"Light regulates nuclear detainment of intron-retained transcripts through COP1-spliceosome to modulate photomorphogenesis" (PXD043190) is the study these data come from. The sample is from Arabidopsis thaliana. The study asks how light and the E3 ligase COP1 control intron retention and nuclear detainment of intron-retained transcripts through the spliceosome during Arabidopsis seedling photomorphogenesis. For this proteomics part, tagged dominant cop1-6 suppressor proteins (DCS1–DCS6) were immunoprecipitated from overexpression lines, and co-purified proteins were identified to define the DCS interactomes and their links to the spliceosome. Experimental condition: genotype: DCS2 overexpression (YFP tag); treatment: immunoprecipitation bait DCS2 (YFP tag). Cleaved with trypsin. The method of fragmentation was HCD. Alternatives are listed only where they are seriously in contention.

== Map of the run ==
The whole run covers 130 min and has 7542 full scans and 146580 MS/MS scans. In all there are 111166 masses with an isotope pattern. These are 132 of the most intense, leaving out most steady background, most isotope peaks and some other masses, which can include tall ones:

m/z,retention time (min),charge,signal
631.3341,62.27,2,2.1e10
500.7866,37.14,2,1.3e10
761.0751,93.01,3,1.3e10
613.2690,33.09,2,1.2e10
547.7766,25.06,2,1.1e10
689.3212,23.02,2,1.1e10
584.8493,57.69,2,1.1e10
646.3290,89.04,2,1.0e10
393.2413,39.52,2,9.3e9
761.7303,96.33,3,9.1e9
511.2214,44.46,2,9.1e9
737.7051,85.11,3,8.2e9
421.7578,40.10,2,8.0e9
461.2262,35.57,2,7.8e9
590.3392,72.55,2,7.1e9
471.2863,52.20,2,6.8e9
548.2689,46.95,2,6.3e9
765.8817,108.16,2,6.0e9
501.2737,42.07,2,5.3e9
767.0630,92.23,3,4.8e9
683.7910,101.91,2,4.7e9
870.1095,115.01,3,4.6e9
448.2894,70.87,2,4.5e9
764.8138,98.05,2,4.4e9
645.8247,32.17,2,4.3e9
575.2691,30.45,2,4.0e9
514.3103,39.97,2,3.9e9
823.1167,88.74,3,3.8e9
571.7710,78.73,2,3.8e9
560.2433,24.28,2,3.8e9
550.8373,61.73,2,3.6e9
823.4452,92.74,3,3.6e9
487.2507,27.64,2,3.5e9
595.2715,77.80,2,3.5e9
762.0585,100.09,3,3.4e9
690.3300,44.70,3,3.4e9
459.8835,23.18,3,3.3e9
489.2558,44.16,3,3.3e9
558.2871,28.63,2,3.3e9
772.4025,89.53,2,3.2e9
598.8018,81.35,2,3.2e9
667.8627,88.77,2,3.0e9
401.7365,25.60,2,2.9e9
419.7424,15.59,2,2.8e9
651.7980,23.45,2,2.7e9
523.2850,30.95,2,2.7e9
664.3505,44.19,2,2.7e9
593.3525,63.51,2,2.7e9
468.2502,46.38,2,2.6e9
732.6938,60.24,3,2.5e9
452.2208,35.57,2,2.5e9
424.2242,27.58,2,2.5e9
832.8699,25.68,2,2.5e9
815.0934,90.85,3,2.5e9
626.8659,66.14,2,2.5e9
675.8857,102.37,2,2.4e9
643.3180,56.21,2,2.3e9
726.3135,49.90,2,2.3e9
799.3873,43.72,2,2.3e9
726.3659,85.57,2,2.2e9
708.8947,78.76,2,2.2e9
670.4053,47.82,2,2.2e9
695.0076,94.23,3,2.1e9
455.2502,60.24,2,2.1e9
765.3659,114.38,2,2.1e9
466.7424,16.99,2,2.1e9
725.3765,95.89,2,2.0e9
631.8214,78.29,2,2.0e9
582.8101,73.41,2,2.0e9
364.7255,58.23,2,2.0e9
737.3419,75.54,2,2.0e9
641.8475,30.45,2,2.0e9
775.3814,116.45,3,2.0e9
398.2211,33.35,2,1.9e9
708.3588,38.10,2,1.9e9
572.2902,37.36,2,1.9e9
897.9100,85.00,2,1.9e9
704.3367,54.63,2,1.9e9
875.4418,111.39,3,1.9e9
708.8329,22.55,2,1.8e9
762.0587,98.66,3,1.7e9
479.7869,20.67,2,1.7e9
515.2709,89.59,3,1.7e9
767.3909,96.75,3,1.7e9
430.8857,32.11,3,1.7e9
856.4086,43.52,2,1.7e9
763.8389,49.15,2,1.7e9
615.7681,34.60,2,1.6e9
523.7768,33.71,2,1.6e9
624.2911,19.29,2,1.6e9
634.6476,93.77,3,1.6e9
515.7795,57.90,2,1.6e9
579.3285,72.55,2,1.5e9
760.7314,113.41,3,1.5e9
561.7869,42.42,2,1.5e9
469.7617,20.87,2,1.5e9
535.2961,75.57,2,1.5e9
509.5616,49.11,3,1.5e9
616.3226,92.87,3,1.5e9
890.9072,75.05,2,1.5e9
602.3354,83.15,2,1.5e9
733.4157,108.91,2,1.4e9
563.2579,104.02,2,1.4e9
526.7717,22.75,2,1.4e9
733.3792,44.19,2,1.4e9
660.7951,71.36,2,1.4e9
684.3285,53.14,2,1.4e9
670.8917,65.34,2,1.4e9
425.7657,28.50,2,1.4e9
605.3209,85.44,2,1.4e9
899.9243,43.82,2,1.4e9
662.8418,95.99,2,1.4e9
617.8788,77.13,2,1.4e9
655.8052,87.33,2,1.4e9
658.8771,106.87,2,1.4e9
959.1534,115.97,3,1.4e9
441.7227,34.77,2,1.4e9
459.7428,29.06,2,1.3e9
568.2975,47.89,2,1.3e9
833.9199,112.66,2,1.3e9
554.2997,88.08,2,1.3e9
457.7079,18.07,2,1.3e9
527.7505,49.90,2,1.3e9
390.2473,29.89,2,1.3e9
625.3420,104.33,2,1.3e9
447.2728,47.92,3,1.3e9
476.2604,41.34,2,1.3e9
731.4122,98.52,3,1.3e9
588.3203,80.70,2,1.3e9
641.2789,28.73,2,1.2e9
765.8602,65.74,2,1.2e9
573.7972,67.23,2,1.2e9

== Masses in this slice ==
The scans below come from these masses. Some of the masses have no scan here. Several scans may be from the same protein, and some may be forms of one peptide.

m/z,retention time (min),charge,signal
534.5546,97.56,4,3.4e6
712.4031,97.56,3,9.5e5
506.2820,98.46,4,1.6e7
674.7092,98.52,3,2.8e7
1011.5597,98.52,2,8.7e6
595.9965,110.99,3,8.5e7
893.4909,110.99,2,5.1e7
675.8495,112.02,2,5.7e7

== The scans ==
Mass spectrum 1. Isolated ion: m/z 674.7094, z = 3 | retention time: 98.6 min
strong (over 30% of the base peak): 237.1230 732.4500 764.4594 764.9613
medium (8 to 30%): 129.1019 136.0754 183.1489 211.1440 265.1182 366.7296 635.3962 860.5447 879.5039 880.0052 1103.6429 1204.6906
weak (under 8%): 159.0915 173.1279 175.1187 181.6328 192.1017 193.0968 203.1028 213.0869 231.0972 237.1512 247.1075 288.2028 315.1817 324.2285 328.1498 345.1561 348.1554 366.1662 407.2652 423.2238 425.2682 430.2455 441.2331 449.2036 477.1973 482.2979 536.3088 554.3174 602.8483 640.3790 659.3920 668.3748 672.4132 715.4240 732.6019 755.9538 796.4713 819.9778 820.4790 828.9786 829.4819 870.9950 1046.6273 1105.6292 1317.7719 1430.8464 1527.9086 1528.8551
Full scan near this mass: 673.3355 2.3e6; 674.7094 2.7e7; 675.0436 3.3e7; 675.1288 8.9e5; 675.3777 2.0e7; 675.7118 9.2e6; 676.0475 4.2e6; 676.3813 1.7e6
Fragment assignments: 175.12 [y1], 288.20 [y2], 635.40 [y5], 732.45 [y6], 366.73 [y6²⁺], 860.54 [y7], 1046.63 [y8], 1103.64 [y9], 1204.69 [y10], 602.85 [y10²⁺], 1317.77 [y11], 659.39 [y11²⁺], 1430.85 [y12], 1527.91 [y13], 764.46 [y13²⁺], 828.98 [y14²⁺], 879.50 [y15²⁺], 265.12 [b2], 366.17 [b3], 715.42 [y6-NH3], 755.95 [y13-NH3²⁺], 819.98 [y14-H2O²⁺], 871.00 [y15-NH3²⁺], 247.11 [b2-H2O], 348.16 [b3-H2O], 477.20 [b4-H2O], 237.12 [a2], 183.15 [internal PL-CO], 203.10 [internal TE-CO], 211.14 [internal PL], 213.09 [internal TE-H2O], 231.10 [internal TE], 315.18 [internal WK], 324.23 [internal PLL], 328.15 [internal TEP], 345.16 [internal TGW], 441.23 [internal TEPL], 482.30 [internal PLLTG], 668.37 [internal PLLTGW], 136.08 [Y immonium], 159.09 [W immonium], 764.96 [y13²⁺ M+1], 820.48 [y14-H2O²⁺ M+1], 880.01 [y15²⁺ M+1]
Top candidate: TYTEPLLTGWKPPLHIR
Conf.: very strong, 99%
Also possible: none found

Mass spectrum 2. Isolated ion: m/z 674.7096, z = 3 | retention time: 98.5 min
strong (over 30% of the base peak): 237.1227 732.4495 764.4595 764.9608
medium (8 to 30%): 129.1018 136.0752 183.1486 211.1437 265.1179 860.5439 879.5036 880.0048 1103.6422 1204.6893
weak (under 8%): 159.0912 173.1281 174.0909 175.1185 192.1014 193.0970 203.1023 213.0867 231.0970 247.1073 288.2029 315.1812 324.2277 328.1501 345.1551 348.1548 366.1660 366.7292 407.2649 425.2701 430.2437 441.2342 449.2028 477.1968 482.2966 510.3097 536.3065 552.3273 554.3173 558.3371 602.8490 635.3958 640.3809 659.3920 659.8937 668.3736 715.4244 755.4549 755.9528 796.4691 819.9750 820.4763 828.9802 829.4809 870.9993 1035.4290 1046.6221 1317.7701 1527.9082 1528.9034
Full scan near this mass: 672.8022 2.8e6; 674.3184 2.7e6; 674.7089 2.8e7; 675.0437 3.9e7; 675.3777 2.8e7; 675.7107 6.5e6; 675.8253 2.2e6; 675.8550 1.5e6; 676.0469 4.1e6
Same precursor as scan 1 and at about the same time. Recurring here: scan 1's y10, y10²⁺, y11, y11²⁺, y13, y13²⁺, y14²⁺ and y15²⁺.
Fragment assignments: 175.12 [y1], 288.20 [y2], 635.40 [y5], 732.45 [y6], 366.73 [y6²⁺], 860.54 [y7], 1046.62 [y8], 1103.64 [y9], 552.33 [y9²⁺], 1204.69 [y10], 602.85 [y10²⁺], 1317.77 [y11], 659.39 [y11²⁺], 1527.91 [y13], 764.46 [y13²⁺], 828.98 [y14²⁺], 879.50 [y15²⁺], 265.12 [b2], 366.17 [b3], 715.42 [y6-NH3], 755.45 [y13-H2O²⁺], 755.95 [y13-NH3²⁺], 819.98 [y14-H2O²⁺], 820.48 [y14-NH3²⁺], 871.00 [y15-NH3²⁺], 247.11 [b2-H2O], 348.15 [b3-H2O], 477.20 [b4-H2O], 237.12 [a2], 183.15 [internal PL-CO], 203.10 [internal TE-CO], 211.14 [internal PL], 213.09 [internal TE-H2O], 231.10 [internal TE], 315.18 [internal WK], 324.23 [internal PLL], 328.15 [internal TEP], 345.16 [internal TGW], 441.23 [internal TEPL], 482.30 [internal PLLTG], 558.34 [internal PPLHI], 668.37 [internal PLLTGW], 136.08 [Y immonium], 159.09 [W immonium], 659.89 [y11²⁺ M+1], 764.96 [y13²⁺ M+1], 829.48 [y14²⁺ M+1], 880.00 [y15²⁺ M+1], 1528.90 [y13 M+1]
Top candidate: TYTEPLLTGWKPPLHIR
Conf.: very strong, 99%
Also possible: none found

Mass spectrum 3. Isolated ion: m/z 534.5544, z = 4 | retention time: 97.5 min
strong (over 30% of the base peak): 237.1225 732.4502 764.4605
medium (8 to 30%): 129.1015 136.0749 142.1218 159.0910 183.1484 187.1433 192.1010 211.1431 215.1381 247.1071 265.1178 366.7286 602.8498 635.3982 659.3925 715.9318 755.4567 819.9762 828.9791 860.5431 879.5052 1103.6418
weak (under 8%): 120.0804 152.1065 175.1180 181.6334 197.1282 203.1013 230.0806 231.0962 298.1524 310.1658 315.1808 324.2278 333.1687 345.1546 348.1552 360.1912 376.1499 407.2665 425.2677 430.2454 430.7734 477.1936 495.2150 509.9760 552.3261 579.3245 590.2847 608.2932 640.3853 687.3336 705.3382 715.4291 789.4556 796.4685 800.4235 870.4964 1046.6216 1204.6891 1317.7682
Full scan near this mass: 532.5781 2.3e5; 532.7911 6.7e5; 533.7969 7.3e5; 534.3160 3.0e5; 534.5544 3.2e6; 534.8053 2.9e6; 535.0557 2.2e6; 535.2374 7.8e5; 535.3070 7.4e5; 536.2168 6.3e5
Relative to scan 2, this peptide measures about 113.08 Da heavier. Shared peaks include that scan's y9²⁺, y10, y10²⁺, y11, y11²⁺, y13²⁺, y14²⁺ and y15²⁺.
Fragment assignments: 175.12 [y1], 635.40 [y5], 732.45 [y6], 366.73 [y6²⁺], 860.54 [y7], 430.77 [y7²⁺], 1046.62 [y8], 1103.64 [y9], 552.33 [y9²⁺], 1204.69 [y10], 602.85 [y10²⁺], 1317.77 [y11], 659.39 [y11²⁺], 715.93 [y12²⁺], 764.46 [y13²⁺], 509.98 [y13³⁺], 828.98 [y14²⁺], 879.51 [y15²⁺], 215.14 [b2], 608.29 [b5], 705.34 [b6], 715.43 [y6-NH3], 755.46 [y13-H2O²⁺], 819.98 [y14-H2O²⁺], 870.50 [y15-H2O²⁺], 197.13 [b2-H2O], 360.19 [b3-H2O], 590.28 [b5-H2O], 687.33 [b6-H2O], 800.42 [b7-H2O], 187.14 [a2], 183.15 [internal PL-CO], 203.10 [internal TE-CO], 211.14 [internal PL], 231.10 [internal TE], 237.12 [internal TY-CO], 247.11 [internal TY-H2O], 265.12 [internal TY], 315.18 [internal WK], 324.23 [internal PLL], 345.15 [internal TGW], 136.07 [Y immonium], 159.09 [W immonium]
Top candidate: ITYTEPLLTGWKPPLHIR
Conf.: very strong, 99%
Also possible: none found

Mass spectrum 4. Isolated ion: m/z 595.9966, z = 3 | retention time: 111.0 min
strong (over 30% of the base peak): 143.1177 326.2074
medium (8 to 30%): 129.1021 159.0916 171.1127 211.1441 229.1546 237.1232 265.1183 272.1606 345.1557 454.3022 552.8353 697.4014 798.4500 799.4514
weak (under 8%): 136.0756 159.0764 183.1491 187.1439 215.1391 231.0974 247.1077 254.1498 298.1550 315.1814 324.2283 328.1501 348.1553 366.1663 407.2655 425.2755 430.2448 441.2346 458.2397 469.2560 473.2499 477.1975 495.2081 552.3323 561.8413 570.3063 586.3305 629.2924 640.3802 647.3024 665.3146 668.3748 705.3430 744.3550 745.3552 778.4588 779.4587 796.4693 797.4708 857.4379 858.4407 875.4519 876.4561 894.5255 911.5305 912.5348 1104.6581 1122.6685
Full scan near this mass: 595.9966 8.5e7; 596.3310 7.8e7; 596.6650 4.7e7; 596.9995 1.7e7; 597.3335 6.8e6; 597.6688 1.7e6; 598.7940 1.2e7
Fragment assignments: 229.15 [y2], 326.21 [y3], 454.30 [y4], 640.38 [y5], 697.40 [y6], 798.45 [y7], 911.53 [y8], 171.11 [b2], 272.16 [b3], 665.31 [b6], 875.45 [b8], 211.14 [y2-H2O], 552.33 [y10-H2O²⁺], 254.15 [b3-H2O], 647.30 [b6-H2O], 744.36 [b7-H2O], 857.44 [b8-H2O], 143.12 [a2], 159.08 [internal TG], 187.14 [internal IT-CO], 215.14 [internal IT], 231.10 [internal TE], 237.12 [internal TY-CO], 247.11 [internal TY-H2O], 265.12 [internal TY], 315.18 [internal WK], 324.23 [internal PLL], 328.15 [internal TEP], 345.16 [internal TGW], 348.16 [internal TYT-H2O], 366.17 [internal TYT], 425.28 [internal PLLT], 441.23 [internal TEPL], 458.24 [internal LTGW], 469.26 [internal GWKP], 473.25 [internal TGWK], 495.21 [internal TYTE], 668.37 [internal PLLTGW], 136.08 [Y immonium], 159.09 [W immonium]
Top candidate: GITYTEPLLTGWKPPL
Conf.: very strong, 99%
Also possible: none found

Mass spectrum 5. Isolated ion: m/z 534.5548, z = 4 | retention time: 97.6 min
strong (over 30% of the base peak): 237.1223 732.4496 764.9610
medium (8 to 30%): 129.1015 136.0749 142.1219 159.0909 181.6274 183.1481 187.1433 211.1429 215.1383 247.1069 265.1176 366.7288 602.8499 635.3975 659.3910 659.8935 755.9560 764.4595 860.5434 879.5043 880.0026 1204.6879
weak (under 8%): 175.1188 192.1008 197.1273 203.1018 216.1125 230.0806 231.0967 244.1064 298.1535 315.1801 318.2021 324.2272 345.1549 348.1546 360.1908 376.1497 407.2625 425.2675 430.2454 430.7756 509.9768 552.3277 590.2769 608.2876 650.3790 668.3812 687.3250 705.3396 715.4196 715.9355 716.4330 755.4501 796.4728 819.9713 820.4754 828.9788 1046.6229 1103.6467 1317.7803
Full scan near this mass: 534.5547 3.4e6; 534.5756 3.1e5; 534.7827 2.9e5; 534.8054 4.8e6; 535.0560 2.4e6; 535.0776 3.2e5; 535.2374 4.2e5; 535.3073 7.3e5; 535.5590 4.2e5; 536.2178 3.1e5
Same precursor as scan 3 and at about the same time. Shared peaks include scan 3's y10²⁺, y11, y11²⁺, y12²⁺, y13²⁺, y13³⁺, y14²⁺ and y15²⁺.
Fragment assignments: 175.12 [y1], 635.40 [y5], 318.20 [y5²⁺], 732.45 [y6], 366.73 [y6²⁺], 860.54 [y7], 430.78 [y7²⁺], 1046.62 [y8], 1103.65 [y9], 552.33 [y9²⁺], 1204.69 [y10], 602.85 [y10²⁺], 1317.78 [y11], 659.39 [y11²⁺], 715.94 [y12²⁺], 764.46 [y13²⁺], 509.98 [y13³⁺], 828.98 [y14²⁺], 879.50 [y15²⁺], 215.14 [b2], 608.29 [b5], 705.34 [b6], 715.42 [y6-NH3], 755.45 [y13-H2O²⁺], 819.97 [y14-H2O²⁺], 820.48 [y14-NH3²⁺], 197.13 [b2-H2O], 360.19 [b3-H2O], 590.28 [b5-H2O], 187.14 [a2], 183.15 [internal PL-CO], 203.10 [internal TE-CO], 211.14 [internal PL], 216.11 [internal GW-CO], 231.10 [internal TE], 237.12 [internal TY-CO], 244.11 [internal GW], 247.11 [internal TY-H2O], 265.12 [internal TY], 315.18 [internal WK], 324.23 [internal PLL], 345.15 [internal TGW], 136.07 [Y immonium], 159.09 [W immonium], 659.89 [y11²⁺ M+1], 716.43 [y12²⁺ M+1], 755.96 [y13-H2O²⁺ M+1], 764.96 [y13²⁺ M+1], 880.00 [y15²⁺ M+1]
Top candidate: ITYTEPLLTGWKPPLHIR
Conf.: very strong, 99%
Also possible: none found

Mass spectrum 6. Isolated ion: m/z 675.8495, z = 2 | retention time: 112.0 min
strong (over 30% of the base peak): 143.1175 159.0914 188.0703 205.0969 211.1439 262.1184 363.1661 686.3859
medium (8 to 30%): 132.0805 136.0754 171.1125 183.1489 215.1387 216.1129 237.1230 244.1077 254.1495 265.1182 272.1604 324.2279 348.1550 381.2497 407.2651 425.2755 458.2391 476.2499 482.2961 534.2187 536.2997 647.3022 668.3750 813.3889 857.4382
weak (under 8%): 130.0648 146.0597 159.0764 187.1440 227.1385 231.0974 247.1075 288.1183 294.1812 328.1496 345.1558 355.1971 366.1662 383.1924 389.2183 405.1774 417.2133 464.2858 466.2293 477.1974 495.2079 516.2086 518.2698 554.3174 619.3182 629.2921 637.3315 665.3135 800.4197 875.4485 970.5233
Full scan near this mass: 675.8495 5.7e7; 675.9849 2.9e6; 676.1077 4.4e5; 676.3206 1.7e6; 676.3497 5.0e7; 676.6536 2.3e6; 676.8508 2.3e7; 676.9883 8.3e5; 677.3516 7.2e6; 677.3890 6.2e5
Compared with scan 4, the neutral mass is about 435.28 Da lighter. Recurring here: scan 4's b2, b3, b6 and b8. Shifted by that mass: that scan's y5 to 205.10 (y1 here), y6 to 262.12 (y2 here), y7 to 363.17 (y3 here), y8 to 476.25 (y4 here).
Fragment assignments: 205.10 [y1], 262.12 [y2], 363.17 [y3], 476.25 [y4], 686.39 [y6], 171.11 [b2], 272.16 [b3], 665.31 [b6], 875.45 [b8], 244.11 [y2-H2O], 345.16 [y3-H2O], 458.24 [y4-H2O], 668.38 [y6-H2O], 254.15 [b3-H2O], 417.21 [b4-H2O], 647.30 [b6-H2O], 857.44 [b8-H2O], 970.52 [b9-H2O], 143.12 [a2], 159.08 [internal TG], 183.15 [internal PL-CO], 187.14 [internal IT-CO], 211.14 [internal PL], 215.14 [internal IT], 231.10 [internal TE], 237.12 [internal TY-CO], 247.11 [internal TY-H2O], 265.12 [internal TY], 324.23 [internal PLL], 328.15 [internal TEP], 348.16 [internal TYT-H2O], 366.17 [internal TYT], 425.28 [internal PLLT], 482.30 [internal PLLTG], 495.21 [internal TYTE], 136.08 [Y immonium], 159.09 [W immonium]
Top candidate: GITYTEPLLTGW
Conf.: very strong, 99%
Also possible: none found

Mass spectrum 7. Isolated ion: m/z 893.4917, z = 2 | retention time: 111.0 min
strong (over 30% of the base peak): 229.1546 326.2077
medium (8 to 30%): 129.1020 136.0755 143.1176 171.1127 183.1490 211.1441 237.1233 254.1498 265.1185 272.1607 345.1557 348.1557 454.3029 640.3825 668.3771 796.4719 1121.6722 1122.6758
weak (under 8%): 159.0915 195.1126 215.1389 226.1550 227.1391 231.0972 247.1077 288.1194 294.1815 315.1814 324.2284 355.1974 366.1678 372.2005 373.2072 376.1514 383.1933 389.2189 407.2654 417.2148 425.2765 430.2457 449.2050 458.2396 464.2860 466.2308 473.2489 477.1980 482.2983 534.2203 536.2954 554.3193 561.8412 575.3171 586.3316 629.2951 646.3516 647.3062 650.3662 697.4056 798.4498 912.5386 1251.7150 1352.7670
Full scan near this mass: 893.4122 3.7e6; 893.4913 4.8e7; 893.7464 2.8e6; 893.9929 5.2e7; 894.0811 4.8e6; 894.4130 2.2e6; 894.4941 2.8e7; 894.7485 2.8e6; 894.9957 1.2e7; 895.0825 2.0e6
The same neutral mass as scan 4, at another charge and at about the same time. The peaks in common include that scan's b2, b3, y2, y3, y4, y5, y6 and y7.
Fragment assignments: 229.15 [y2], 326.21 [y3], 454.30 [y4], 640.38 [y5], 697.41 [y6], 798.45 [y7], 1121.67 [y10], 171.11 [b2], 272.16 [b3], 211.14 [y2-H2O], 254.15 [b3-H2O], 417.21 [b4-H2O], 647.31 [b6-H2O], 143.12 [a2], 195.11 [internal PP], 215.14 [internal IT], 226.16 [internal KP], 231.10 [internal TE], 237.12 [internal TY-CO], 247.11 [internal TY-H2O], 265.12 [internal TY], 315.18 [internal WK], 324.23 [internal PLL], 345.16 [internal TGW], 348.16 [internal TYT-H2O], 366.17 [internal TYT], 372.20 [internal GWK], 425.28 [internal PLLT], 458.24 [internal LTGW], 473.25 [internal TGWK], 482.30 [internal PLLTG], 668.38 [internal PLLTGW], 136.08 [Y immonium], 159.09 [W immonium]
Top candidate: GITYTEPLLTGWKPPL
Conf.: very strong, 99%
Also possible: none found

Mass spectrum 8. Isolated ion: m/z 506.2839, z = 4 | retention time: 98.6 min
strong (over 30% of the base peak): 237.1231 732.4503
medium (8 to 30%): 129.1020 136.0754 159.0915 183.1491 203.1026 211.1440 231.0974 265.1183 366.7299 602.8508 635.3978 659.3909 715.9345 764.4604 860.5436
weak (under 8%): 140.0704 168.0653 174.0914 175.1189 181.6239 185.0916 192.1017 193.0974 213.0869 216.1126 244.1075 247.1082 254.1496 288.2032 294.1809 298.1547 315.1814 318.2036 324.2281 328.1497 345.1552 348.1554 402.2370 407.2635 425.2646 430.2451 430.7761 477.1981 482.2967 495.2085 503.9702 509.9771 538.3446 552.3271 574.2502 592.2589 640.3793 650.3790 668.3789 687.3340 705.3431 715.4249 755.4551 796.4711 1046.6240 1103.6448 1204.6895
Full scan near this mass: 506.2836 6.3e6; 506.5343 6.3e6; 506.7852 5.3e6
The same neutral mass as scan 1, in a different charge state and at about the same time. The peaks in common include that scan's y6²⁺, y7, y8, y9, y10, y10²⁺, y11²⁺ and y13²⁺.
Fragment assignments: 175.12 [y1], 288.20 [y2], 425.26 [y3], 538.34 [y4], 635.40 [y5], 318.20 [y5²⁺], 732.45 [y6], 366.73 [y6²⁺], 860.54 [y7], 430.78 [y7²⁺], 1046.62 [y8], 1103.64 [y9], 552.33 [y9²⁺], 1204.69 [y10], 602.85 [y10²⁺], 402.24 [y10³⁺], 659.39 [y11²⁺], 715.93 [y12²⁺], 764.46 [y13²⁺], 509.98 [y13³⁺], 265.12 [b2], 495.21 [b4], 592.26 [b5], 705.34 [b6], 715.42 [y6-NH3], 755.46 [y13-H2O²⁺], 247.11 [b2-H2O], 348.16 [b3-H2O], 477.20 [b4-H2O], 574.25 [b5-H2O], 687.33 [b6-H2O], 237.12 [a2], 183.15 [internal PL-CO], 203.10 [internal TE-CO], 211.14 [internal PL], 213.09 [internal TE-H2O], 216.11 [internal GW-CO], 231.10 [internal TE], 244.11 [internal GW], 315.18 [internal WK], 324.23 [internal PLL], 328.15 [internal TEP], 345.16 [internal TGW], 482.30 [internal PLLTG], 668.38 [internal PLLTGW], 136.08 [Y immonium], 159.09 [W immonium]
Top candidate: TYTEPLLTGWKPPLHIR
Conf.: very strong, 99%
Also possible: none found

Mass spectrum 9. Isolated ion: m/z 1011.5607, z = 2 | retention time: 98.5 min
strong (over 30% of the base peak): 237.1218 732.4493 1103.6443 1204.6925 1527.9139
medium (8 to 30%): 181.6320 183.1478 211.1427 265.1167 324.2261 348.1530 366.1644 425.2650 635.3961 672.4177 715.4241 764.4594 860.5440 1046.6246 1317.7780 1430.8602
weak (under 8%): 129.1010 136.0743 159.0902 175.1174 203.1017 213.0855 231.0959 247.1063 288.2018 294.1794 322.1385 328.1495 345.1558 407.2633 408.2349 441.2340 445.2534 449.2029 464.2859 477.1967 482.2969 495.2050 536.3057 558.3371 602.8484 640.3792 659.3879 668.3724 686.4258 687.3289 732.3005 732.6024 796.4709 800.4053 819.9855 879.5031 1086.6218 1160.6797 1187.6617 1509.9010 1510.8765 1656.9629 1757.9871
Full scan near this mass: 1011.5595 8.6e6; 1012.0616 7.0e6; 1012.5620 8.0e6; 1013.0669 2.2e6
Same neutral mass as scan 2, at another charge and at about the same time. Recurring here: scan 2's y9, y10, y10²⁺, y11, y11²⁺, y13, y13²⁺ and y15²⁺.
Fragment assignments: 175.12 [y1], 288.20 [y2], 425.27 [y3], 635.40 [y5], 732.45 [y6], 860.54 [y7], 1046.62 [y8], 1103.64 [y9], 1204.69 [y10], 602.85 [y10²⁺], 1317.78 [y11], 659.39 [y11²⁺], 1430.86 [y12], 1527.91 [y13], 764.46 [y13²⁺], 1656.96 [y14], 1757.99 [y15], 879.50 [y15²⁺], 265.12 [b2], 366.16 [b3], 495.21 [b4], 408.23 [y3-NH3], 715.42 [y6-NH3], 1086.62 [y9-NH3], 1187.66 [y10-NH3], 1509.90 [y13-H2O], 1510.88 [y13-NH3], 247.11 [b2-H2O], 348.15 [b3-H2O], 477.20 [b4-H2O], 687.33 [b6-H2O], 237.12 [a2], 183.15 [internal PL-CO], 203.10 [internal TE-CO], 211.14 [internal PL], 213.09 [internal TE-H2O], 231.10 [internal TE], 324.23 [internal PLL], 328.15 [internal TEP], 345.16 [internal TGW], 441.23 [internal TEPL], 445.25 [internal PPLH], 482.30 [internal PLLTG], 558.34 [internal PPLHI], 668.37 [internal PLLTGW], 136.07 [Y immonium], 159.09 [W immonium]
Top candidate: TYTEPLLTGWKPPLHIR
Conf.: very strong, 99%
Also possible: none found

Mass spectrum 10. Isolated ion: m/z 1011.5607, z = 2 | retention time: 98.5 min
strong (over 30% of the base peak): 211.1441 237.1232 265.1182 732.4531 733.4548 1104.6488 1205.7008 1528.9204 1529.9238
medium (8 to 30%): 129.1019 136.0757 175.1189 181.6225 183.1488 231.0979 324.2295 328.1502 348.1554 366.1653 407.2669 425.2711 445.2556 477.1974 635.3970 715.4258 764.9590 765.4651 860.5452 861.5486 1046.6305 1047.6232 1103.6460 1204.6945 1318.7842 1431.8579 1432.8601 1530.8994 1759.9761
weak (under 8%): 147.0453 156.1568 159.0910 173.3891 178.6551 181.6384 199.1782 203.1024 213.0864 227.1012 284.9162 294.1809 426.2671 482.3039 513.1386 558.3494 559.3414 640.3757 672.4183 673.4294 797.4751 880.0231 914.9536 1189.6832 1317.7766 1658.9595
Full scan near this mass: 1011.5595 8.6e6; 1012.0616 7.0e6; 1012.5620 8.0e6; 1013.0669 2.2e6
The same precursor as scan 9 and at about the same time. Recurring here: scan 9's y1, y5, y6, y7, y8, y9, y10 and y11.
Fragment assignments: 175.12 [y1], 635.40 [y5], 732.45 [y6], 860.55 [y7], 1046.63 [y8], 1103.65 [y9], 1204.69 [y10], 1317.78 [y11], 265.12 [b2], 366.17 [b3], 715.43 [y6-NH3], 348.16 [b3-H2O], 477.20 [b4-H2O], 237.12 [a2], 324.23 [internal PLL], 328.15 [internal TEP], 445.26 [internal PPLH], 136.08 [Y immonium], 159.09 [W immonium]
Top candidate: TYTEPLLTGWKPPLHIR
Conf.: very strong, 99%
Also possible: none found

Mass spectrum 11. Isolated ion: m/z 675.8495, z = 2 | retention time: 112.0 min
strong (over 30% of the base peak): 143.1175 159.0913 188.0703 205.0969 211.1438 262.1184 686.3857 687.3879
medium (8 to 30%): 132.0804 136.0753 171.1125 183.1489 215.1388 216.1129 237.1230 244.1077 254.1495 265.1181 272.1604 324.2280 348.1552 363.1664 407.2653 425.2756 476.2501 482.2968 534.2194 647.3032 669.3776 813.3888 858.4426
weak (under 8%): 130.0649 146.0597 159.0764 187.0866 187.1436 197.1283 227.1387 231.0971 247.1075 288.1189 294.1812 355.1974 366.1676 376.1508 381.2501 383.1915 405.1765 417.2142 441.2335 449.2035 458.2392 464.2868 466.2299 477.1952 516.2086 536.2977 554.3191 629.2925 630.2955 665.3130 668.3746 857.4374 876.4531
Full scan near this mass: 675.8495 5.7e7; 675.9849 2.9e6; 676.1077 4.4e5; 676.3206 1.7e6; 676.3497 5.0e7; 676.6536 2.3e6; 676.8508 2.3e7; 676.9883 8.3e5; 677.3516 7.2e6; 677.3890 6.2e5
Same precursor as scan 6 and at about the same time. Recurring here: that scan's b2, b3, b6, y1, y2, y3, y4 and y6.
Fragment assignments: 205.10 [y1], 262.12 [y2], 363.17 [y3], 476.25 [y4], 686.39 [y6], 171.11 [b2], 272.16 [b3], 665.31 [b6], 187.09 [y1-H2O], 244.11 [y2-H2O], 458.24 [y4-H2O], 668.37 [y6-H2O], 254.15 [b3-H2O], 417.21 [b4-H2O], 647.30 [b6-H2O], 857.44 [b8-H2O], 143.12 [a2], 159.08 [internal TG], 183.15 [internal PL-CO], 187.14 [internal IT-CO], 197.13 [internal IT-H2O], 211.14 [internal PL], 215.14 [internal IT], 231.10 [internal TE], 237.12 [internal TY-CO], 247.11 [internal TY-H2O], 265.12 [internal TY], 324.23 [internal PLL], 348.16 [internal TYT-H2O], 366.17 [internal TYT], 425.28 [internal PLLT], 441.23 [internal TEPL], 482.30 [internal PLLTG], 136.08 [Y immonium], 159.09 [W immonium]
Top candidate: GITYTEPLLTGW
Conf.: very strong, 99%
Also possible: none found

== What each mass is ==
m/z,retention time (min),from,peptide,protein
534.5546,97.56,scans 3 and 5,ITYTEPLLTGWKPPLHIR,RH35
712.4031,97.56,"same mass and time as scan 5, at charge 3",ITYTEPLLTGWKPPLHIR,RH35
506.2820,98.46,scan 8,TYTEPLLTGWKPPLHIR,RH35
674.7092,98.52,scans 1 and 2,TYTEPLLTGWKPPLHIR,RH35
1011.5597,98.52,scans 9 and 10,TYTEPLLTGWKPPLHIR,RH35
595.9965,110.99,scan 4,GITYTEPLLTGWKPPL,RH35
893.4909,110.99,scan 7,GITYTEPLLTGWKPPL,RH35
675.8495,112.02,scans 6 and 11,GITYTEPLLTGW,RH35

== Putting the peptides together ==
- Scans 1, 2, 3, 4, 5, 6, 7, 8, 9, 10 and 11: 4 peptides of DEAD-box ATP-dependent RNA helicase 35 (RH35, Q9LU46). These scans cover residues 100-118 of its 591 residues.